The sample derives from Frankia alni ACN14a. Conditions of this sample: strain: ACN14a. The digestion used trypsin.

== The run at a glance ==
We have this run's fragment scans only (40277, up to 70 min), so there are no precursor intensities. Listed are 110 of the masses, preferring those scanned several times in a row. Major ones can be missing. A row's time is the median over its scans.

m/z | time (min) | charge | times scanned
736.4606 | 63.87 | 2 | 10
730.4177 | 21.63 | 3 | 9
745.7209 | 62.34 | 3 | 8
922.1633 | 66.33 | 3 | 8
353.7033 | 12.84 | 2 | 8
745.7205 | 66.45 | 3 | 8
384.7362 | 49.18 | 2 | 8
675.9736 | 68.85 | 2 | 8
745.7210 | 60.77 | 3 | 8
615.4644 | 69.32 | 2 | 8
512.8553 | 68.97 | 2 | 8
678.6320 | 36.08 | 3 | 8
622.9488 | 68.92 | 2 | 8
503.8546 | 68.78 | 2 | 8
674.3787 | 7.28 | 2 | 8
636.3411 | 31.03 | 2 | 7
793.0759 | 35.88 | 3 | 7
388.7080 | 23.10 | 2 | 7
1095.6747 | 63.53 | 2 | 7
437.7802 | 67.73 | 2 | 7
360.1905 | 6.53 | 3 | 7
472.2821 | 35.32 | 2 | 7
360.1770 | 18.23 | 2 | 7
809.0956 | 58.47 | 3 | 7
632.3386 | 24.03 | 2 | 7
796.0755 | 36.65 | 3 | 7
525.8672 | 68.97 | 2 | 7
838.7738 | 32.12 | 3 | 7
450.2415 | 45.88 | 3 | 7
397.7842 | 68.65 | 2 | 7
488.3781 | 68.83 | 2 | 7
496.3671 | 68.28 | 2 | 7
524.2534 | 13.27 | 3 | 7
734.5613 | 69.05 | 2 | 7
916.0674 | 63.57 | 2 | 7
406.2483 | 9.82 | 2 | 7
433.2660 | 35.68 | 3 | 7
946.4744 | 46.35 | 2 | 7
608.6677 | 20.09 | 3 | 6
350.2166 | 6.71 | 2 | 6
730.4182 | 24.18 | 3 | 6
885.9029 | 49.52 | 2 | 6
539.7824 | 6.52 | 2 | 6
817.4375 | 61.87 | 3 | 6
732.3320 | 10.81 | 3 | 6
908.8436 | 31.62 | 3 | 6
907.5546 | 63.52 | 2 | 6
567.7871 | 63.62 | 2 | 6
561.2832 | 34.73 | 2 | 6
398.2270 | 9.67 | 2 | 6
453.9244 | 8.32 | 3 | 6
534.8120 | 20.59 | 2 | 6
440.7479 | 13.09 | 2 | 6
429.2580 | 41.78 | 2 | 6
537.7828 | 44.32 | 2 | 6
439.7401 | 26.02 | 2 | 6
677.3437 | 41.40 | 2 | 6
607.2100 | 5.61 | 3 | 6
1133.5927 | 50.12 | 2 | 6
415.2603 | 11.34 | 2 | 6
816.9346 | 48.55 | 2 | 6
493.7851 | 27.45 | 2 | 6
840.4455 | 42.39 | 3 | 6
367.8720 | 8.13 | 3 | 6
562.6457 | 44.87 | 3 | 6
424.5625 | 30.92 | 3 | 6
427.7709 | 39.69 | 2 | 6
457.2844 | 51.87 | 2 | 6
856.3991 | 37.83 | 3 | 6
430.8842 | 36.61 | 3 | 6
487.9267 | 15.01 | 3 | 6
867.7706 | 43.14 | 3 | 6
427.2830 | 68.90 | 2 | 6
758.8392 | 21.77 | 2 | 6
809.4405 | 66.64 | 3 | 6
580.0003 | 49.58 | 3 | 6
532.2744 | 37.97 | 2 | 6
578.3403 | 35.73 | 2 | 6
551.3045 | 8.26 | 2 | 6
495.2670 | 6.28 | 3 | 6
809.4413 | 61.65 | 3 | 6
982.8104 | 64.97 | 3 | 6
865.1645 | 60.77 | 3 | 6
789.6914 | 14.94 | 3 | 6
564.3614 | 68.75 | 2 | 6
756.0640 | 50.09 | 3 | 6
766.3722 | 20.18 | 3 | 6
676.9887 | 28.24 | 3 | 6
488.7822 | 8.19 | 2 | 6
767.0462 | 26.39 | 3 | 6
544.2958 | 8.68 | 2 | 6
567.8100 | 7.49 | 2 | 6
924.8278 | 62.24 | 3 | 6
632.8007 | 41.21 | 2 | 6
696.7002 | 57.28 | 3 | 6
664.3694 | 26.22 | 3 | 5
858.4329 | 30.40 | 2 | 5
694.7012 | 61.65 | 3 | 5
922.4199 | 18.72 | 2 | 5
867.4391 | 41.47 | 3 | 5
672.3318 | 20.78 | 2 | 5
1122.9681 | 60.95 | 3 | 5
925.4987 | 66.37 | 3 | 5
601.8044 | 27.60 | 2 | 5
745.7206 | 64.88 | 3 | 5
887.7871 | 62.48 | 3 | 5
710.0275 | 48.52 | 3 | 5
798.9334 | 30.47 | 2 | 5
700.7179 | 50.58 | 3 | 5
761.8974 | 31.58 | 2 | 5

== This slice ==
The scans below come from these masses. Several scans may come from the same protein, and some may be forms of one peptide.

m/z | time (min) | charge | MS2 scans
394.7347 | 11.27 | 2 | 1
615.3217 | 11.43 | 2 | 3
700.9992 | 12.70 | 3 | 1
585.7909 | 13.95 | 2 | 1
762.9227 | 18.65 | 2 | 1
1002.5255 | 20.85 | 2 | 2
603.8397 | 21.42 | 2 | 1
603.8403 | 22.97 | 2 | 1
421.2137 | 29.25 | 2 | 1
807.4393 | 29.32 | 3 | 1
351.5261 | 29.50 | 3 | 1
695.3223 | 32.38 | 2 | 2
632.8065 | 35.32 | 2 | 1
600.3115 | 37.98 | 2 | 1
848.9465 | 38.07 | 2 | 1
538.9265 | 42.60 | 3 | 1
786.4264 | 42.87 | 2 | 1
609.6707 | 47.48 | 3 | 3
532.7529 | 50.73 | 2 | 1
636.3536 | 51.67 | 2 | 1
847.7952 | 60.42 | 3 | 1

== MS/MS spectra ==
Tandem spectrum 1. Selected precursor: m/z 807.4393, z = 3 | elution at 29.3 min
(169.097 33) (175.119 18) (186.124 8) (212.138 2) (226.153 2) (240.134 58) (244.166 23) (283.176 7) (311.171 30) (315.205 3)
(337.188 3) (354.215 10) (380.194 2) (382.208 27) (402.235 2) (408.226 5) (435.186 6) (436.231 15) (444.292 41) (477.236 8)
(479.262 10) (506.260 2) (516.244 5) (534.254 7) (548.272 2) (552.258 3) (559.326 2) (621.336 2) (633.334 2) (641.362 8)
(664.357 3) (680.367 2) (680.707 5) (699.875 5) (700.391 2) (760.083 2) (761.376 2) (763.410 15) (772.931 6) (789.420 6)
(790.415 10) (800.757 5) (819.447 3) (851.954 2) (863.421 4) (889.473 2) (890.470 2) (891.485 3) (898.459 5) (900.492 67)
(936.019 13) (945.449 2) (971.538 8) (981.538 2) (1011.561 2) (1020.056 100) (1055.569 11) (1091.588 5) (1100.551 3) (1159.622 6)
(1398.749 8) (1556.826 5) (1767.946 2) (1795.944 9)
Call: unassigned

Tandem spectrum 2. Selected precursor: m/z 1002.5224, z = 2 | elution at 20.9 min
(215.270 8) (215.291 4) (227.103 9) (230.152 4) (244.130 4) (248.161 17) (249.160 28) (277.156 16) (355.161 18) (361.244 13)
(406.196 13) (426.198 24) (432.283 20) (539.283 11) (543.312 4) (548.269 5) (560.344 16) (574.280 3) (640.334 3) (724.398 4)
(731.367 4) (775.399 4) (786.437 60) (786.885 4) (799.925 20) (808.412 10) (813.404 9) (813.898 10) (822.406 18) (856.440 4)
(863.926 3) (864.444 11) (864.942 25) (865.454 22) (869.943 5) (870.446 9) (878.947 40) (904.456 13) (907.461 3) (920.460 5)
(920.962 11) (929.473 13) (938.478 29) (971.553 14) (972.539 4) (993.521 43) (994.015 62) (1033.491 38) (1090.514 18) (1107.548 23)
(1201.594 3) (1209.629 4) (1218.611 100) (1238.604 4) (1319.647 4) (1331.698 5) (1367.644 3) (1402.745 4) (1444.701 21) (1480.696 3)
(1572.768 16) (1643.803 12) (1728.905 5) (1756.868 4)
Call: IYEAAAREEGKPEQAITK
How sure: 0.99
Close rivals: none found
Source protein: Elongation factor Ts (tsf, Q0RDQ5)
Fragment ions: 227.103 [PE internal]; 230.152 [y2-H2O]; 248.161 [y2]; 249.160 [a2]; 277.156 [b2]; 355.161 [PEQ internal]; 361.244 [y3]; 406.196 [b3]; 426.198 [PEQA internal]; 432.283 [y4]; 539.283 [PEQAI internal]; 543.312 [y5-NH3]; 548.269 [b5]; 560.344 [y5]; 640.334 [PEQAIT internal]; 775.399 [b7]; 786.437 [y7]; 786.885 [b14 2+]; 799.925 [y15 2+]; 813.404 [b15-H2O 2+]; 813.898 [b15-NH3 2+]; 822.406 [b15 2+]; 864.444 [y16 2+]; 869.943 [b16-H2O 2+]; 870.446 [b16-NH3 2+]; 878.947 [b16 2+]; 904.456 [b8]; 920.460 [b17-H2O 2+]; 920.962 [b17-NH3 2+]; 929.473 [b17 2+]; 971.553 [y9]; 993.521 [prec-H2O 2+]; 994.015 [prec-NH3 2+]; 1033.491 [b9]; 1090.514 [b10]; 1201.594 [b11-NH3]; 1218.611 [b11]; 1444.701 [b13]; 1572.768 [b14]; 1643.803 [b15]; 1756.868 [b16]

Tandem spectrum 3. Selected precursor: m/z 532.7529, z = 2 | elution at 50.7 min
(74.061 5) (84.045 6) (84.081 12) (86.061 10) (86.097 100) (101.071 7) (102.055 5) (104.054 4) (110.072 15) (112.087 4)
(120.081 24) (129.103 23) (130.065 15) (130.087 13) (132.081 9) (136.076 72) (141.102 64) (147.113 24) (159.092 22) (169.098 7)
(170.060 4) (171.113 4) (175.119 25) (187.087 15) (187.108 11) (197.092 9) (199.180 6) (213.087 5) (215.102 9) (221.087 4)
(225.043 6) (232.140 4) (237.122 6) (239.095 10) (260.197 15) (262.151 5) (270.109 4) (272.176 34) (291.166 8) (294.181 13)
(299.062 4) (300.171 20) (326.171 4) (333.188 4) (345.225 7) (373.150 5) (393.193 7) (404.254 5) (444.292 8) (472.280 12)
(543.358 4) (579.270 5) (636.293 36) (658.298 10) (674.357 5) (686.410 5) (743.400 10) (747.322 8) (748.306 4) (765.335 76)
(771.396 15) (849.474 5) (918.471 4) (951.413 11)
Call: LWEGWMSR
How sure: 0.99
Close rivals: none found
Source protein: Tyrosinase (Monophenol monooxygenase) (FRAAL0531, Q0RT95)
Fragment ions: 84.045 [imm. E-H2O]; 86.097 [imm. L/I]; 102.055 [imm. E]; 104.054 [imm. M]; 112.087 [imm. R-NH3]; 159.092 [imm. W]; 175.119 [y1]; 262.151 [y2]; 272.176 [a2]; 300.171 [b2]; 373.150 [WEG internal]; 393.193 [y3]; 579.270 [y4]; 636.293 [y5]; 747.322 [y6-H2O]; 748.306 [y6-NH3]; 765.335 [y6]; 951.413 [y7]

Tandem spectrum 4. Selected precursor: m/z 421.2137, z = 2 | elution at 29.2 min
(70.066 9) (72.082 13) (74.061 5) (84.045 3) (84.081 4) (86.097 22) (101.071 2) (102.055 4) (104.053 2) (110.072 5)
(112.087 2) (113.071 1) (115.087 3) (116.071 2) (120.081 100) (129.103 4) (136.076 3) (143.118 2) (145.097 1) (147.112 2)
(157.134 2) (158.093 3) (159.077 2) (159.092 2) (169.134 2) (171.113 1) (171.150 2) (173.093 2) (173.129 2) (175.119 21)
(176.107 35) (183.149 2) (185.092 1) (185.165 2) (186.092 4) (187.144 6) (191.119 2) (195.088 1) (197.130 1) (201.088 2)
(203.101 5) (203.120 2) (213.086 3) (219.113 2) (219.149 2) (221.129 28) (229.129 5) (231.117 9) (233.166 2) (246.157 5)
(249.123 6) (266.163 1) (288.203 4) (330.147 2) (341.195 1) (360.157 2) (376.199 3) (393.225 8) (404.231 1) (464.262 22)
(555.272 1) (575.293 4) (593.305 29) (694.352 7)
Call: FTEAFAR
How sure: 0.99
Close rivals: none found
Source protein: Alpha-methylacyl-CoA racemase (2-methylacyl-CoA racemase) (FRAAL3468, Q0RK47)
Fragment ions: 74.061 [imm. T]; 84.045 [imm. E-H2O]; 102.055 [imm. E]; 112.087 [imm. R-NH3]; 120.081 [imm. F]; 158.093 [y1-NH3]; 173.093 [EA-CO internal]; 175.119 [y1]; 191.119 [AF-CO internal]; 201.088 [EA internal]; 219.113 [AF internal]; 221.129 [a2]; 229.129 [y2-NH3]; 246.157 [y2]; 249.123 [b2]; 360.157 [b3-H2O]; 376.199 [y3-NH3]; 393.225 [y3]; 464.262 [y4]; 575.293 [y5-H2O]; 593.305 [y5]; 694.352 [y6]

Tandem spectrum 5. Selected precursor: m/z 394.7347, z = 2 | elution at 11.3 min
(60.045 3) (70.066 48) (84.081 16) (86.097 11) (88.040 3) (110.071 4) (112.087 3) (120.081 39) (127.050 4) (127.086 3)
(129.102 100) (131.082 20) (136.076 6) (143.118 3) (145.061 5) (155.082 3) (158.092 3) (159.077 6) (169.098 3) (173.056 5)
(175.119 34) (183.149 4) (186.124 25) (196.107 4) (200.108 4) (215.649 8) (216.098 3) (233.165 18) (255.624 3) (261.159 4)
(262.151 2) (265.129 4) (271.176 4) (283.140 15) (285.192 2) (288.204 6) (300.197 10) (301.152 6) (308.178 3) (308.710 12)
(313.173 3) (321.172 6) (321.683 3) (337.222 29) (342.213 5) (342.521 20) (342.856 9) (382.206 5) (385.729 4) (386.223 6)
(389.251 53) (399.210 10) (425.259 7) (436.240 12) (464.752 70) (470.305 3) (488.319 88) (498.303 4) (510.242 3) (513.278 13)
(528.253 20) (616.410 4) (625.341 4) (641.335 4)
Call: DGKVTIR
How sure: 0.99
Close rivals: none found
Source protein: Elongation factor Ts (tsf, Q0RDQ5)
Fragment ions: 84.081 [imm. K-NH3]; 86.097 [imm. L/I]; 88.040 [a1]; 112.087 [imm. R-NH3]; 145.061 [a2]; 158.092 [y1-NH3]; 173.056 [b2]; 175.119 [y1]; 271.176 [y2-NH3]; 283.140 [b3-H2O]; 285.192 [GKV internal]; 288.204 [y2]; 300.197 [y5-NH3 2+]; 301.152 [b3]; 308.710 [y5 2+]; 337.222 [y6 2+]; 382.206 [b4-H2O]; 385.729 [prec-H2O 2+]; 386.223 [prec-NH3 2+]; 389.251 [y3]; 470.305 [y4-H2O]; 488.319 [y4]; 616.410 [y5]

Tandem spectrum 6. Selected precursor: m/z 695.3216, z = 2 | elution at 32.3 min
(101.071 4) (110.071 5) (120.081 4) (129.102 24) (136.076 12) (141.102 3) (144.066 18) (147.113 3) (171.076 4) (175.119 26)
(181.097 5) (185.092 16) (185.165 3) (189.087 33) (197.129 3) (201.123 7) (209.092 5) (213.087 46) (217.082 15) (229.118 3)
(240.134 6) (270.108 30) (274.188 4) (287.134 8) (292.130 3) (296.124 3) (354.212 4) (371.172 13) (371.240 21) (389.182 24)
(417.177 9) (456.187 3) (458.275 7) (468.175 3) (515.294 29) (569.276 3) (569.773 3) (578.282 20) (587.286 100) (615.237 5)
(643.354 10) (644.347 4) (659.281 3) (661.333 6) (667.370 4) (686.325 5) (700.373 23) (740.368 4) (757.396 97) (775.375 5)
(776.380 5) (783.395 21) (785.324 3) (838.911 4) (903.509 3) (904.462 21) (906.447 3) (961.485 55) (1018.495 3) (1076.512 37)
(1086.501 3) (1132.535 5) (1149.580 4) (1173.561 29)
Call: DTPDGFGGQGSPVR
How sure: 0.99
Close rivals: none found
Source protein: Tyrosinase (Monophenol monooxygenase) (FRAAL0531, Q0RT95)
Fragment ions: 101.071 [imm. Q]; 120.081 [imm. F]; 175.119 [y1]; 185.092 [SP internal]; 189.087 [a2]; 197.129 [PV internal]; 213.087 [PD internal]; 217.082 [b2]; 270.108 [PDG internal]; 274.188 [y2]; 296.124 [b3-H2O]; 354.212 [y3-NH3]; 371.240 [y3]; 417.177 [PDGF internal]; 458.275 [y4]; 468.175 [b5-H2O]; 515.294 [y5]; 578.282 [y12-H2O 2+]; 587.286 [y12 2+]; 615.237 [b6-H2O]; 643.354 [y6]; 700.373 [y7]; 740.368 [y8-NH3]; 757.396 [y8]; 904.462 [y9]; 961.485 [y10]; 1076.512 [y11]; 1173.561 [y12]

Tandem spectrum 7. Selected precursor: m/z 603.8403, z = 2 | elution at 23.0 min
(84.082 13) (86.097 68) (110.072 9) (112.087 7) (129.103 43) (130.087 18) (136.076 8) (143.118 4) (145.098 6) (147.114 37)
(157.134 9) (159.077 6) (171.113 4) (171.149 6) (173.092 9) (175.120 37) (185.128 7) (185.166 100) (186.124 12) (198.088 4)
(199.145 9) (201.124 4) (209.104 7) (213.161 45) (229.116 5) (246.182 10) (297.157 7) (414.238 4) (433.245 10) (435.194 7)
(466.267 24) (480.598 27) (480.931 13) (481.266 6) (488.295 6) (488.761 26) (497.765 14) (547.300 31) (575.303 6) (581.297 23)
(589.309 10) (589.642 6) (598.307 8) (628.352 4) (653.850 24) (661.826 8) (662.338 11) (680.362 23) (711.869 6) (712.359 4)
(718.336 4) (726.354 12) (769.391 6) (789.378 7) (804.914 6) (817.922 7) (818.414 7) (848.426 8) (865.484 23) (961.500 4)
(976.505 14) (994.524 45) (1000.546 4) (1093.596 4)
Call: IVEGKVN[Deamidated]GYVK
How sure: 0.99
Close rivals: none found
Source protein: Elongation factor Ts (tsf, Q0RDQ5)
Fragment ions: 84.082 [imm. K-NH3]; 86.097 [imm. L/I]; 129.103 [y1-H2O]; 130.087 [y1-NH3]; 136.076 [imm. Y]; 147.114 [y1]; 185.166 [a2]; 186.124 [GK internal]; 213.161 [b2]; 246.182 [y2]; 414.238 [VEGK internal]; 433.245 [y8 2+]; 466.267 [y4]; 488.761 [y9-H2O 2+]; 497.765 [y9 2+]; 547.300 [y10 2+]; 581.297 [y5]; 680.362 [y6]; 865.484 [y8]; 961.500 [b9]; 976.505 [y9-H2O]; 994.524 [y9]; 1093.596 [y10]

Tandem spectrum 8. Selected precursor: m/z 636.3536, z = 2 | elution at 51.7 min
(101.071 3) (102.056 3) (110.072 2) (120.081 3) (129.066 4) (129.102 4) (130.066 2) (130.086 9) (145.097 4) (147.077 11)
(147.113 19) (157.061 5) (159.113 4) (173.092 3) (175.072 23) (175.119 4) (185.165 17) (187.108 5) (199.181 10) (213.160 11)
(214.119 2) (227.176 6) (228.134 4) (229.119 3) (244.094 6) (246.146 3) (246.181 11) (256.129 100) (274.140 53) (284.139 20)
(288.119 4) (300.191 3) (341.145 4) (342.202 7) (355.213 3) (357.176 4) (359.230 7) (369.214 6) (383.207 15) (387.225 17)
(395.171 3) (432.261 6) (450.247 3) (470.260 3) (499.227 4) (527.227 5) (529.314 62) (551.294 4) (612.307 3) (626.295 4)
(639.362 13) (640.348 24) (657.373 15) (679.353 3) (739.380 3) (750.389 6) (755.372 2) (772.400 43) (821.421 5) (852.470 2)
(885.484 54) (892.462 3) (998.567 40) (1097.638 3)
Call: SSVLLDQPWVK
How sure: 0.99
Close rivals: none found
Source protein: Elongation factor Ts (tsf, Q0RDQ5)
Fragment ions: 101.071 [imm. Q]; 129.102 [y1-H2O]; 130.086 [y1-NH3]; 147.077 [a2]; 147.113 [y1]; 157.061 [b2-H2O]; 159.113 [SV-CO internal]; 175.072 [b2]; 185.165 [VL-CO internal]; 187.108 [SV internal]; 199.181 [LL-CO internal]; 213.160 [VL internal]; 227.176 [LL internal]; 229.119 [LD internal]; 244.094 [DQ internal]; 246.146 [a3]; 246.181 [y2]; 256.129 [b3-H2O]; 274.140 [b3]; 284.139 [PW internal]; 300.191 [SVL internal]; 341.145 [DQP internal]; 342.202 [LLD internal]; 357.176 [LDQ internal]; 359.230 [a4]; 369.214 [b4-H2O]; 383.207 [PWV internal]; 387.225 [b4]; 432.261 [y3]; 470.260 [LLDQ internal]; 527.227 [DQPW internal]; 529.314 [y4]; 640.348 [y5-NH3]; 657.373 [y5]; 755.372 [y6-NH3]; 772.400 [y6]; 885.484 [y7]; 998.567 [y8]; 1097.638 [y9]
Probably mixed in: TADVTTVADAAAAAQTGFAR (3+, m/z 636.65): 173.092 [b2]; 175.119 [y1]; 288.119 [b3]; 450.247 [y4]; 551.294 [y5]; 679.353 [y6]; 750.389 [y7]; 892.462 [y9]

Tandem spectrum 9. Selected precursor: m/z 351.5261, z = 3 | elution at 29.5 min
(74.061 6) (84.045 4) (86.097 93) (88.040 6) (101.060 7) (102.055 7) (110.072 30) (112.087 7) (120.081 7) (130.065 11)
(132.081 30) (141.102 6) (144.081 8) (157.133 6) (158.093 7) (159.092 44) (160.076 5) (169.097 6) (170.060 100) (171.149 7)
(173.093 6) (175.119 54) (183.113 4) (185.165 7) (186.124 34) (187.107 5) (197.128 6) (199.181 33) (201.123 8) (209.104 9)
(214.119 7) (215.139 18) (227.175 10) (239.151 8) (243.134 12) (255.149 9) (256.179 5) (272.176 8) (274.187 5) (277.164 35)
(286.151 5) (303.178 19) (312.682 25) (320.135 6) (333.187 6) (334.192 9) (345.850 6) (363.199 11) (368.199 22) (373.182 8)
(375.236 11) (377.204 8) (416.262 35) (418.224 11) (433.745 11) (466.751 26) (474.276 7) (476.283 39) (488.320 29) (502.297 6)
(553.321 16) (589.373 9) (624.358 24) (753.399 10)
Call: WLEAHLQR
How sure: 0.99
Close rivals: none found
Source protein: Tyrosinase (Monophenol monooxygenase) (FRAAL0531, Q0RT95)
Fragment ions: 84.045 [imm. E-H2O]; 86.097 [imm. L/I]; 102.055 [imm. E]; 110.072 [imm. H]; 112.087 [imm. R-NH3]; 158.093 [y1-NH3]; 159.092 [imm. W]; 175.119 [y1]; 209.104 [AH internal]; 215.139 [LE-CO internal]; 243.134 [LE internal]; 272.176 [a2]; 277.164 [y4 2+]; 286.151 [y2-NH3]; 303.178 [y2]; 312.682 [y5 2+]; 345.850 [prec-NH3 3+]; 368.199 [y6-H2O 2+]; 377.204 [y6 2+]; 416.262 [y3]; 433.745 [y7 2+]; 553.321 [y4]; 624.358 [y5]; 753.399 [y6]

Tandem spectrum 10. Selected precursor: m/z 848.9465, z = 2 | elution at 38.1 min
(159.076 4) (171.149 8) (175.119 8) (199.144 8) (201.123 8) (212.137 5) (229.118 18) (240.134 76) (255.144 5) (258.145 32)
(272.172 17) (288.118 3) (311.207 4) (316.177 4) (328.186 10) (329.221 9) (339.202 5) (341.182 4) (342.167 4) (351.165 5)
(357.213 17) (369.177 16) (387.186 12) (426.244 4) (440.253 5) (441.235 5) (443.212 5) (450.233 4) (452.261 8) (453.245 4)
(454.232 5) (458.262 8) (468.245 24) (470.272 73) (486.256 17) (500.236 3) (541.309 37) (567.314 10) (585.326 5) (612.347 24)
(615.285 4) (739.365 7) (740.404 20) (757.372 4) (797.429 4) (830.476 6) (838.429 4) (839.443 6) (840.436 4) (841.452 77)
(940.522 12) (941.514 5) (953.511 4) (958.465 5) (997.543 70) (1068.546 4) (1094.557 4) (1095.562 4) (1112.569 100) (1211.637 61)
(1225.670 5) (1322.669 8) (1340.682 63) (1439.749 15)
Call: GTVVEVDGVTQAAPTPR
How sure: 0.99
Close rivals: none found
Source protein: Alpha-methylacyl-CoA racemase (2-methylacyl-CoA racemase) (FRAAL3468, Q0RK47)
Fragment ions: 159.076 [b2]; 171.149 [VV-CO internal]; 175.119 [y1]; 199.144 [VV internal]; 201.123 [TV internal]; 229.118 [VE internal]; 240.134 [b3-H2O]; 255.144 [y2-NH3]; 258.145 [b3]; 272.172 [y2]; 328.186 [VVE internal]; 329.221 [a4]; 339.202 [b4-H2O]; 341.182 [AAPT internal]; 357.213 [b4]; 443.212 [VEVD internal]; 452.261 [y4-H2O]; 453.245 [y4-NH3]; 458.262 [a5]; 468.245 [b5-H2O]; 470.272 [y4]; 486.256 [b5]; 541.309 [y5]; 567.314 [b6-H2O]; 585.326 [b6]; 612.347 [y6]; 739.365 [b8-H2O]; 740.404 [y7]; 757.372 [b8]; 838.429 [b9-H2O]; 840.436 [prec-NH3 2+]; 841.452 [y8]; 940.522 [y9]; 997.543 [y10]; 1094.557 [y11-H2O]; 1095.562 [y11-H2O isotope]; 1112.569 [y11]; 1211.637 [y12]; 1322.669 [y13-H2O]; 1340.682 [y13]; 1439.749 [y14]

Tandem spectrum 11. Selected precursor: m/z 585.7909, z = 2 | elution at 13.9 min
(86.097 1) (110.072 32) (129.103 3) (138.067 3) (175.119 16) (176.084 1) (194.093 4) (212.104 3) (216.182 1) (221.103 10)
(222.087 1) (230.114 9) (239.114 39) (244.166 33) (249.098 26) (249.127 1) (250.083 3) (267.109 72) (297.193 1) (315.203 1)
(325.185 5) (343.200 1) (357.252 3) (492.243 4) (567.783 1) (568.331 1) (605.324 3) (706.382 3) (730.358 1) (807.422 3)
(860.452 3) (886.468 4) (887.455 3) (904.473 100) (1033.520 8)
Call: HEPTTLTTDR
How sure: 0.99
Close rivals: none found
Source protein: Tyrosinase (Monophenol monooxygenase) (FRAAL0531, Q0RT95)
Fragment ions: 86.097 [imm. L/I]; 110.072 [imm. H]; 175.119 [y1]; 239.114 [a2]; 249.098 [b2-H2O]; 267.109 [b2]; 492.243 [y4]; 605.324 [y5]; 706.382 [y6]; 807.422 [y7]; 886.468 [y8-H2O]; 887.455 [y8-NH3]; 904.473 [y8]; 1033.520 [y9]

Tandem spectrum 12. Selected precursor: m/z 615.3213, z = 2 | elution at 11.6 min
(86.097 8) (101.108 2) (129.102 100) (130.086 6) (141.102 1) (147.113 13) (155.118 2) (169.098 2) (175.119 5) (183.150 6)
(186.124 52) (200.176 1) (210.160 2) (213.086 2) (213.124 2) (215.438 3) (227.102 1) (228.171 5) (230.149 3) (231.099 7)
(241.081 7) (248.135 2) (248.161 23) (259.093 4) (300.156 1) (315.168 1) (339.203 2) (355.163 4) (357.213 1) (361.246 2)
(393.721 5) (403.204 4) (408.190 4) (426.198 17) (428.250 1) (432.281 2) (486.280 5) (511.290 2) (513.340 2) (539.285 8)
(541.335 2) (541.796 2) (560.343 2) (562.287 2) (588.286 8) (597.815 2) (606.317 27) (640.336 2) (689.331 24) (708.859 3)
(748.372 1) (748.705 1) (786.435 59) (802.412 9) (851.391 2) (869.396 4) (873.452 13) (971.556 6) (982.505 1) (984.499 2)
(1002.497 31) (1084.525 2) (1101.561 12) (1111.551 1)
Compared with scan 2, the neutral mass is about 774.40 Da lighter. Shared peaks include that scan's y2, y3, y4, y5, y7 and y9. Moved by the same mass: scan 2's b9 to 259.093 (b2 here), b15 to 869.396 (b8 here).
Call: EEGKPEQAITK
How sure: 0.99
Close rivals: none found
Source protein: Elongation factor Ts (tsf, Q0RDQ5)
Fragment ions: 86.097 [imm. L/I]; 101.108 [imm. K]; 129.102 [y1-H2O]; 130.086 [y1-NH3]; 147.113 [y1]; 230.149 [y2-H2O]; 231.099 [a2]; 241.081 [b2-H2O]; 248.161 [y2]; 259.093 [b2]; 315.168 [EGK internal]; 355.163 [PEQ internal]; 361.246 [y3]; 393.721 [y7 2+]; 426.198 [b4-H2O]; 432.281 [y4]; 486.280 [y9 2+]; 539.285 [PEQAI internal]; 541.796 [y10-H2O 2+]; 560.343 [y5]; 606.317 [prec-H2O 2+]; 786.435 [y7]; 851.391 [b8-H2O]; 869.396 [b8]; 971.556 [y9]

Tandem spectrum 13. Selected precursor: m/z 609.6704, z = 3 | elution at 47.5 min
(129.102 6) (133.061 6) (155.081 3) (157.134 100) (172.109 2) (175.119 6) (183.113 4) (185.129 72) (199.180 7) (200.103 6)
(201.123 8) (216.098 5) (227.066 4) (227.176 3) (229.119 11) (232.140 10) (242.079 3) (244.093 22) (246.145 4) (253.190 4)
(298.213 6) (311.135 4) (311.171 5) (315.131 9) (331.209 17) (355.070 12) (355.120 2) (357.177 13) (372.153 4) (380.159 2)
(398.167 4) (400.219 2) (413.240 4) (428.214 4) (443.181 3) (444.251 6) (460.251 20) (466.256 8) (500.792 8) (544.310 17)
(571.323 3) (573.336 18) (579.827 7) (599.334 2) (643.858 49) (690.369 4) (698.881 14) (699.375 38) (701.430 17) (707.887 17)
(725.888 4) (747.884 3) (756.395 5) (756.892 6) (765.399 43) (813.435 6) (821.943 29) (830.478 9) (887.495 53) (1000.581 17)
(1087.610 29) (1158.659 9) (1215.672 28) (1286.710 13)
Call: ALLDQAGASLGEKIEVGR
How sure: 0.99
Close rivals: none found
Source protein: Elongation factor Ts (tsf, Q0RDQ5)
Fragment ions: 157.134 [a2]; 172.109 [QA-CO internal]; 175.119 [y1]; 183.113 [SL-H2O internal]; 185.129 [b2]; 199.180 [LL-CO internal]; 200.103 [QA internal]; 201.123 [SL internal]; 216.098 [GAS internal]; 227.176 [LL internal]; 229.119 [LD internal]; 232.140 [y2]; 244.093 [DQ internal]; 298.213 [b3]; 315.131 [DQA internal]; 331.209 [y3]; 357.177 [LDQ internal]; 372.153 [DQAG internal]; 413.240 [b4]; 428.214 [LDQA internal]; 444.251 [y8 2+]; 460.251 [y4]; 500.792 [y9 2+]; 544.310 [y10 2+]; 573.336 [y5]; 579.827 [y11 2+]; 599.334 [y12-H2O 2+]; 643.858 [y13 2+]; 698.881 [y14-H2O 2+]; 699.375 [y14-NH3 2+]; 701.430 [y6]; 707.887 [y14 2+]; 756.395 [y15-H2O 2+]; 756.892 [y15-NH3 2+]; 765.399 [y15 2+]; 821.943 [y16 2+]; 830.478 [y7]; 887.495 [y8]; 1000.581 [y9]; 1087.610 [y10]; 1158.659 [y11]; 1215.672 [y12]; 1286.710 [y13]

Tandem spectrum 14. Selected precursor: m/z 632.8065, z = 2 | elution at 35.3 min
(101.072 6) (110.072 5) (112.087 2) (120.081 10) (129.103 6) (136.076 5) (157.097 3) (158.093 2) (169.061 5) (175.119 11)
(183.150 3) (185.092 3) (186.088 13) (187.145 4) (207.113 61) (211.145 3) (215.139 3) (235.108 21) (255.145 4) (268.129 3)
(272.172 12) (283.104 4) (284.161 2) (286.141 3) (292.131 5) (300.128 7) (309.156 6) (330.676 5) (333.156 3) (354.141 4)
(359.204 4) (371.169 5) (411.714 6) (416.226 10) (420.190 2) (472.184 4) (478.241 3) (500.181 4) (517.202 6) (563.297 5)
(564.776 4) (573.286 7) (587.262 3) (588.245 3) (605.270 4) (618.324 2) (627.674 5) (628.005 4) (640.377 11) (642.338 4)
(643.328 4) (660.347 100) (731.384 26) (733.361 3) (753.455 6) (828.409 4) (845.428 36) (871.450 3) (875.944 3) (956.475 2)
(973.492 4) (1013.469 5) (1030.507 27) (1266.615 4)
Call: SFGQNAPFGSPR
How sure: 0.99
Close rivals: none found
Source protein: Tyrosinase (Monophenol monooxygenase) (FRAAL0531, Q0RT95)
Fragment ions: 101.072 [imm. Q]; 112.087 [imm. R-NH3]; 120.081 [imm. F]; 157.097 [SP-CO internal]; 158.093 [y1-NH3]; 175.119 [y1]; 185.092 [SP internal]; 186.088 [GQ internal]; 207.113 [a2]; 235.108 [b2]; 255.145 [y2-NH3]; 272.172 [y2]; 292.131 [b3]; 300.128 [GQN internal]; 330.676 [y6 2+]; 333.156 [FGQ internal]; 359.204 [y3]; 371.169 [GQNA internal]; 416.226 [y4]; 420.190 [b4]; 478.241 [y9-H2O 2+]; 517.202 [b5-NH3]; 563.297 [y5]; 587.262 [b6-H2O]; 588.245 [b6-NH3]; 605.270 [b6]; 642.338 [y6-H2O]; 643.328 [y6-NH3]; 660.347 [y6]; 731.384 [y7]; 828.409 [y8-NH3]; 845.428 [y8]; 973.492 [y9]; 1030.507 [y10]

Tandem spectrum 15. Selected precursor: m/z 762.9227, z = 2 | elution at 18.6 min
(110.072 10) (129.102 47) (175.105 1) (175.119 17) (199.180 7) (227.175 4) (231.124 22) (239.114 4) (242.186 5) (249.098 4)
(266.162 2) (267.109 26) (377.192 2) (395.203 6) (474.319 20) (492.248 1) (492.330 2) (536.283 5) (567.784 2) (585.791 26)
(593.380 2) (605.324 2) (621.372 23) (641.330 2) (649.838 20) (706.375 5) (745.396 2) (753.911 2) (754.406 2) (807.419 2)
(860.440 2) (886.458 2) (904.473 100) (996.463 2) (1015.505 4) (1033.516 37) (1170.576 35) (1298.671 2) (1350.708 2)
Compared with scan 11, this peptide measures about 354.26 Da heavier. Recurring here: scan 11's y1, y5, y6, y7, y8 and y9. Shifted by that mass: that scan's b2 to 621.372 (b5 here).
Call: LLKHEPTTLTTDR
How sure: 0.99
Close rivals: none found
Source protein: Tyrosinase (Monophenol monooxygenase) (FRAAL0531, Q0RT95)
Fragment ions: 110.072 [imm. H]; 175.119 [y1]; 199.180 [a2]; 227.175 [b2]; 239.114 [HE-CO internal]; 242.186 [LK internal]; 249.098 [HE-H2O internal]; 266.162 [KH internal]; 267.109 [HE internal]; 377.192 [KHE-H2O internal]; 395.203 [KHE internal]; 474.319 [b4-H2O]; 492.330 [b4]; 585.791 [y10 2+]; 593.380 [a5]; 605.324 [y5]; 621.372 [b5]; 641.330 [y11-NH3 2+]; 649.838 [y11 2+]; 706.375 [y6]; 753.911 [prec-H2O 2+]; 754.406 [prec-NH3 2+]; 807.419 [y7]; 886.458 [y8-H2O]; 904.473 [y8]; 1015.505 [y9-H2O]; 1033.516 [y9]; 1170.576 [y10]; 1298.671 [y11]

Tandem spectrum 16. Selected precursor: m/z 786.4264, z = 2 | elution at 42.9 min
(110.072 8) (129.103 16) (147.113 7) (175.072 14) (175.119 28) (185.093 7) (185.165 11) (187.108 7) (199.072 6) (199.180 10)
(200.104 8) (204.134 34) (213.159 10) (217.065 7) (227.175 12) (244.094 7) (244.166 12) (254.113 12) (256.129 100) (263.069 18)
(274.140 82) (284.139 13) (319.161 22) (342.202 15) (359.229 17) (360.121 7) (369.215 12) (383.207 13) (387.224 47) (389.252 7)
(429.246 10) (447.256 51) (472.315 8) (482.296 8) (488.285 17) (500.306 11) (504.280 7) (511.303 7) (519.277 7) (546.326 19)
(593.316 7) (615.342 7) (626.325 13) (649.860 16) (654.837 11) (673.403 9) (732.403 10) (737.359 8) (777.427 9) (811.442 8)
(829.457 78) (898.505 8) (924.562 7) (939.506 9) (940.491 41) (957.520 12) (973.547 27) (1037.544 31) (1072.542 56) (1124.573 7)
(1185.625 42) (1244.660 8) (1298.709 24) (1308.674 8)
Against scan 8, this peptide measures about 300.15 Da heavier. Shared peaks include that scan's b2, b3, b4 and y1. Shifted by that mass: scan 8's y2 to 546.326 (y5 here), y3 to 732.403 (y6 here), y4 to 829.457 (y7 here), y5 to 957.520 (y8 here), y6 to 1072.542 (y9 here).
Call: SSVLLDQPWVKDGK
How sure: 0.99
Close rivals: none found
Source protein: Elongation factor Ts (tsf, Q0RDQ5)
Fragment ions: 129.103 [y1-H2O]; 147.113 [y1]; 175.072 [b2]; 185.165 [VL-CO internal]; 187.108 [y2-NH3]; 199.180 [LL-CO internal]; 204.134 [y2]; 213.159 [VL internal]; 227.175 [LL internal]; 244.094 [DQ internal]; 256.129 [b3-H2O]; 274.140 [b3]; 284.139 [PW internal]; 319.161 [y3]; 342.202 [LLD internal]; 359.229 [a4]; 369.215 [b4-H2O]; 383.207 [PWV internal]; 387.224 [b4]; 429.246 [y4-H2O]; 447.256 [y4]; 472.315 [a5]; 482.296 [b5-H2O]; 500.306 [b5]; 511.303 [PWVK internal]; 546.326 [y5]; 593.316 [y10 2+]; 626.325 [PWVKD internal]; 649.860 [y11 2+]; 732.403 [y6]; 777.427 [prec-H2O 2+]; 811.442 [y7-H2O]; 829.457 [y7]; 939.506 [y8-H2O]; 940.491 [y8-NH3]; 957.520 [y8]; 1072.542 [y9]; 1185.625 [y10]; 1298.709 [y11]

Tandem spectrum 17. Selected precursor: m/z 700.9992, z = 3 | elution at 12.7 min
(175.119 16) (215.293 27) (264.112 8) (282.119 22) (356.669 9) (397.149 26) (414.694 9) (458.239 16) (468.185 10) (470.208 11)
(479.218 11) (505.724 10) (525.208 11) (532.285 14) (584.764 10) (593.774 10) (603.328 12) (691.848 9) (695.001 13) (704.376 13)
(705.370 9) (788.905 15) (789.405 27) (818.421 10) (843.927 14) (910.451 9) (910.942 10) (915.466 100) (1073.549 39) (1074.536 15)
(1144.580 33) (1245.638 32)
Call: SGHDAGPPHTAGTPNTAGTAGAR
How sure: 0.99
Close rivals: none found
Source protein: WD-40 repeat protein (FRAAL3722, Q0RJE7)
Fragment ions: 175.119 [y1]; 264.112 [b3-H2O]; 282.119 [b3]; 397.149 [b4]; 458.239 [y10 2+]; 468.185 [b5]; 470.208 [b10-H2O 2+]; 479.218 [b10 2+]; 505.724 [b11-H2O 2+]; 525.208 [b6]; 532.285 [y6]; 584.764 [b13-H2O 2+]; 593.774 [b13 2+]; 603.328 [y7]; 691.848 [y15 2+]; 695.001 [prec-H2O 3+]; 704.376 [y8]; 788.905 [y17 2+]; 789.405 [y17 2+ isotope]; 818.421 [y9]; 843.927 [y19-H2O 2+]; 910.451 [y20 2+]; 915.466 [y10]; 1073.549 [y12]; 1144.580 [y13]; 1245.638 [y14]

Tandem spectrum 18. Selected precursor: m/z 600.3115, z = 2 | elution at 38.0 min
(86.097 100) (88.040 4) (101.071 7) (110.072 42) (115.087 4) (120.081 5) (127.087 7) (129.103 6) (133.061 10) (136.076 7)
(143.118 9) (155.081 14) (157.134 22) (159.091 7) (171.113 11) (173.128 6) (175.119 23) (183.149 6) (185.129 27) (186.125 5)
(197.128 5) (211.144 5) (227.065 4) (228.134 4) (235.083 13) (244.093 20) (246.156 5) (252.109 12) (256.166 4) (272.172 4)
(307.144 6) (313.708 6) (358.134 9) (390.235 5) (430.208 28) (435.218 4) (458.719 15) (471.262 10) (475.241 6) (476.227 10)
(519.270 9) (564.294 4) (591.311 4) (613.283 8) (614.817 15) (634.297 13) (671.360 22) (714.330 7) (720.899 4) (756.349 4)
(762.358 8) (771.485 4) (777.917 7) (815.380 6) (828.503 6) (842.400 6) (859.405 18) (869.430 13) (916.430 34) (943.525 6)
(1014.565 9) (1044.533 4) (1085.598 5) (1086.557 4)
Call: LGIGPQDC[Carbamidomethyl]LAR
How sure: 0.99
Close rivals: none found
Source protein: Alpha-methylacyl-CoA racemase (2-methylacyl-CoA racemase) (FRAAL3468, Q0RK47)
Fragment ions: 86.097 [imm. L/I]; 88.040 [imm. D]; 101.071 [imm. Q]; 143.118 [a2]; 171.113 [b2]; 175.119 [y1]; 228.134 [GIG internal]; 246.156 [y2]; 430.208 [y7 2+]; 458.719 [y8 2+]; 519.270 [y4]; 591.311 [prec-H2O 2+]; 634.297 [y5]; 762.358 [y6]; 859.405 [y7]; 916.430 [y8]

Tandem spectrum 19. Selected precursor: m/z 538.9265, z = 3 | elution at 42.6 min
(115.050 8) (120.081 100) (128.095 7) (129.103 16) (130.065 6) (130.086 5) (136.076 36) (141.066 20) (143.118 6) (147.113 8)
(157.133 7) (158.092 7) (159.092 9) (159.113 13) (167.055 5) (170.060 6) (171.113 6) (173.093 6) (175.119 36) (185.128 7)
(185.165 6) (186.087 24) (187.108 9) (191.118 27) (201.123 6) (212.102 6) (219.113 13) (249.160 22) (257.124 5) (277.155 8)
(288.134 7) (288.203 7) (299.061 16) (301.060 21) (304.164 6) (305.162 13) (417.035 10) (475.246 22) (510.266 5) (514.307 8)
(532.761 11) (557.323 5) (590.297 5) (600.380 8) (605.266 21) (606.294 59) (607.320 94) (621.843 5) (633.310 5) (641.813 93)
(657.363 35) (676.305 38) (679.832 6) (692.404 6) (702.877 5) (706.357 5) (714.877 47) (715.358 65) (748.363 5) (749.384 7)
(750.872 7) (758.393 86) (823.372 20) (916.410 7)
Call: GGAFAFDRADPTSFR
How sure: 0.99
Close rivals: none found
Source protein: Tyrosinase (Monophenol monooxygenase) (FRAAL0531, Q0RT95)
Fragment ions: 115.050 [b2]; 120.081 [imm. F]; 158.092 [a3]; 175.119 [y1]; 186.087 [b3]; 191.118 [AF-CO internal]; 219.113 [AF internal]; 304.164 [y5 2+]; 305.162 [y2-NH3]; 475.246 [y8 2+]; 510.266 [y4]; 532.761 [y9 2+]; 590.297 [y5-NH3]; 606.294 [y10 2+]; 607.320 [y5]; 641.813 [y11 2+]; 750.872 [y13 2+]

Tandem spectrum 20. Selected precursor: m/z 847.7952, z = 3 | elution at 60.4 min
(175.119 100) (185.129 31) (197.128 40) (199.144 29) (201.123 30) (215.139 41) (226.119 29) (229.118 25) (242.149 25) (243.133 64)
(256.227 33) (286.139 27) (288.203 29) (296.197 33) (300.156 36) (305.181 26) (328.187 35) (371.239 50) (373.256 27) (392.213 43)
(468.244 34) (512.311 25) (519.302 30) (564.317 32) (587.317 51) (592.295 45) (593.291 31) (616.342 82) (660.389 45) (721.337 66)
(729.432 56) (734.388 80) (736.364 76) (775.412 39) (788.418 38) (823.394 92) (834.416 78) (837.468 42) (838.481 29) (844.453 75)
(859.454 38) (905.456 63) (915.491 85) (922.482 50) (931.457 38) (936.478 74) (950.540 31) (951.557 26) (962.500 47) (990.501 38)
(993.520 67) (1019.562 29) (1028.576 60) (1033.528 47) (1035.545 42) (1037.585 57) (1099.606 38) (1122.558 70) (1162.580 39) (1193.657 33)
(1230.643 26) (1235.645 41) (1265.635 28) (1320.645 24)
Call: VVELAGLGQVAMAAMALADLGADVVR selected as M+1
How sure: 0.99
Close rivals: none found
Source protein: Alpha-methylacyl-CoA racemase (2-methylacyl-CoA racemase) (FRAAL3468, Q0RK47)
Fragment ions: 175.119 [y1]; 199.144 [b2]; 242.149 [LAG internal]; 286.139 [DLG internal]; 300.156 [LAD internal]; 328.187 [b3]; 373.256 [y3]; 512.311 [b5]; 616.342 [y6]; 729.432 [y7]; 844.453 [y8]; 915.491 [y9]; 1028.576 [y10]; 1099.606 [y11]; 1230.643 [y12]

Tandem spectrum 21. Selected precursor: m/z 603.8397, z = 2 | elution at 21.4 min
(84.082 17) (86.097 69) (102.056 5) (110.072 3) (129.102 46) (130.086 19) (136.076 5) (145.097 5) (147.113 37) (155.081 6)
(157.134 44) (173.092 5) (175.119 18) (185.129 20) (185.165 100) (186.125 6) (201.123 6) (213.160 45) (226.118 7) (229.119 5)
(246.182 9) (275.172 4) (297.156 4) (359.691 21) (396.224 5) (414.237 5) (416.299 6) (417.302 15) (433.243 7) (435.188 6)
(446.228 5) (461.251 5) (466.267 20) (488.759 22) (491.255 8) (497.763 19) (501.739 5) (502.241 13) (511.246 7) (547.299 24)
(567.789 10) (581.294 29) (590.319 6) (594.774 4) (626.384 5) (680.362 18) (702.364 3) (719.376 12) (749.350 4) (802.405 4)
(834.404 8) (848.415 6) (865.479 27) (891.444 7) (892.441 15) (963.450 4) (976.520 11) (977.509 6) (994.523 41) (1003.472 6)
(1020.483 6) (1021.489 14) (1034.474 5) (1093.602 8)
The same precursor as scan 7, but 2 min earlier. The peaks in common include scan 7's y4, y5, y6, y8, y8 2+, y9, y9 2+ and y10 2+.
Call: IVEGKVN[Deamidated]GYVK
How sure: 0.99
Close rivals: none found
Source protein: Elongation factor Ts (tsf, Q0RDQ5)
Fragment ions: 84.082 [imm. K-NH3]; 86.097 [imm. L/I]; 102.056 [imm. E]; 129.102 [y1-H2O]; 130.086 [y1-NH3]; 136.076 [imm. Y]; 147.113 [y1]; 185.165 [a2]; 186.125 [GK internal]; 201.123 [VE-CO internal]; 213.160 [b2]; 229.119 [VE internal]; 246.182 [y2]; 414.237 [VEGK internal]; 433.243 [y8 2+]; 435.188 [VN[Deamidated]GY internal]; 466.267 [y4]; 488.759 [y9-H2O 2+]; 497.763 [y9 2+]; 547.299 [y10 2+]; 581.294 [y5]; 626.384 [b6]; 680.362 [y6]; 865.479 [y8]; 994.523 [y9]

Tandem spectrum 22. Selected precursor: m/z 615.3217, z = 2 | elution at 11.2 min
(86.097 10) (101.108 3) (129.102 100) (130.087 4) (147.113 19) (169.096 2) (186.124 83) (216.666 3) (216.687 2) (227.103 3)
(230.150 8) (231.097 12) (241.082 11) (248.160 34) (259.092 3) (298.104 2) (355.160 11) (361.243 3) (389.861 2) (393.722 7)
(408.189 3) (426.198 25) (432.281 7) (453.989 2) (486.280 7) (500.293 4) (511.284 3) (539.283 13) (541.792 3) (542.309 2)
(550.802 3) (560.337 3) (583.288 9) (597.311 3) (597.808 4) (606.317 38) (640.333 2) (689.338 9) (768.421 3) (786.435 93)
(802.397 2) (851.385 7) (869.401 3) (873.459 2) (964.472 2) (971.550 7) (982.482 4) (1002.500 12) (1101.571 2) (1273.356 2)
Same precursor as scan 12 and at about the same time. Recurring here: that scan's y2, y3, y4, y5, y7, y7 2+, y9 and y9 2+.
Call: EEGKPEQAITK
How sure: 0.99
Close rivals: none found
Source protein: Elongation factor Ts (tsf, Q0RDQ5)
Fragment ions: 86.097 [imm. L/I]; 101.108 [imm. K]; 129.102 [y1-H2O]; 130.087 [y1-NH3]; 147.113 [y1]; 186.124 [GK internal]; 227.103 [PE internal]; 230.150 [y2-H2O]; 231.097 [a2]; 241.082 [b2-H2O]; 248.160 [y2]; 259.092 [b2]; 298.104 [b3-H2O]; 355.160 [PEQ internal]; 361.243 [y3]; 393.722 [y7 2+]; 426.198 [b4-H2O]; 432.281 [y4]; 486.280 [y9 2+]; 539.283 [PEQAI internal]; 541.792 [y10-H2O 2+]; 550.802 [y10 2+]; 560.337 [y5]; 606.317 [prec-H2O 2+]; 640.333 [PEQAIT internal]; 768.421 [y7-H2O]; 786.435 [y7]; 851.385 [b8-H2O]; 869.401 [b8]; 964.472 [b9-H2O]; 971.550 [y9]; 982.482 [b9]

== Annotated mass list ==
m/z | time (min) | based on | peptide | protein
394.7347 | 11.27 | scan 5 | DGKVTIR | tsf
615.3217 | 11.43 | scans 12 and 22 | EEGKPEQAITK | tsf
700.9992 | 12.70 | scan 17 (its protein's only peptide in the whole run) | SGHDAGPPHTAGTPNTAGTAGAR | WD-40 repeat protein (Q0RJE7) (rests on one peptide)
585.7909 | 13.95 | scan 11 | HEPTTLTTDR | Tyrosinase (Monophenol monooxygenase) (Q0RT95)
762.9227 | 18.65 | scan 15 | LLKHEPTTLTTDR | Tyrosinase (Monophenol monooxygenase) (Q0RT95)
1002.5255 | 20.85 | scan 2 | IYEAAAREEGKPEQAITK | tsf
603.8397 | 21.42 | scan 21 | IVEGKVN[Deamidated]GYVK | tsf
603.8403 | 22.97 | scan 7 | IVEGKVN[Deamidated]GYVK | tsf
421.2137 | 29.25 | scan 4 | FTEAFAR | Alpha-methylacyl-CoA racemase (2-methylacyl-CoA racemase) (Q0RK47)
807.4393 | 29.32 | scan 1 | no label | -
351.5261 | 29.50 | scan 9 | WLEAHLQR | Tyrosinase (Monophenol monooxygenase) (Q0RT95)
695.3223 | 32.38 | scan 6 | DTPDGFGGQGSPVR | Tyrosinase (Monophenol monooxygenase) (Q0RT95)
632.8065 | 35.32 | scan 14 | SFGQNAPFGSPR | Tyrosinase (Monophenol monooxygenase) (Q0RT95)
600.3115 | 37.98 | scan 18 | LGIGPQDC[Carbamidomethyl]LAR | Alpha-methylacyl-CoA racemase (2-methylacyl-CoA racemase) (Q0RK47)
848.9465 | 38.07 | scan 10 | GTVVEVDGVTQAAPTPR | Alpha-methylacyl-CoA racemase (2-methylacyl-CoA racemase) (Q0RK47)
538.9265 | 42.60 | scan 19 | GGAFAFDRADPTSFR | Tyrosinase (Monophenol monooxygenase) (Q0RT95)
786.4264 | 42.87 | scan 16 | SSVLLDQPWVKDGK | tsf
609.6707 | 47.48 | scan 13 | ALLDQAGASLGEKIEVGR | tsf
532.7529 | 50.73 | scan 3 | LWEGWMSR | Tyrosinase (Monophenol monooxygenase) (Q0RT95)
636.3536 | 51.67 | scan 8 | SSVLLDQPWVK | tsf
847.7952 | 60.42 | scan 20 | VVELAGLGQVAMAAMALADLGADVVR selected as M+1 | Alpha-methylacyl-CoA racemase (2-methylacyl-CoA racemase) (Q0RK47)

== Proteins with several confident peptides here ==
- Scans 2, 5, 7, 8, 12, 13, 16, 21 and 22: 7 peptides of Elongation factor Ts (tsf, Q0RDQ5). These scans cover residues 131-195 of its 204 residues.
- Scans 3, 6, 9, 11, 14, 15 and 19: 7 peptides of Tyrosinase (Monophenol monooxygenase) (FRAAL0531, Q0RT95). These scans cover residues 24-36, 92-99, 136-164, 186-197 and 276-283 of its 336 residues.
- Scans 4, 10, 18 and 20: 4 peptides of Alpha-methylacyl-CoA racemase (2-methylacyl-CoA racemase) (FRAAL3468, Q0RK47). These scans cover residues 13-38, 97-107, 279-285 and 321-337 of its 365 residues.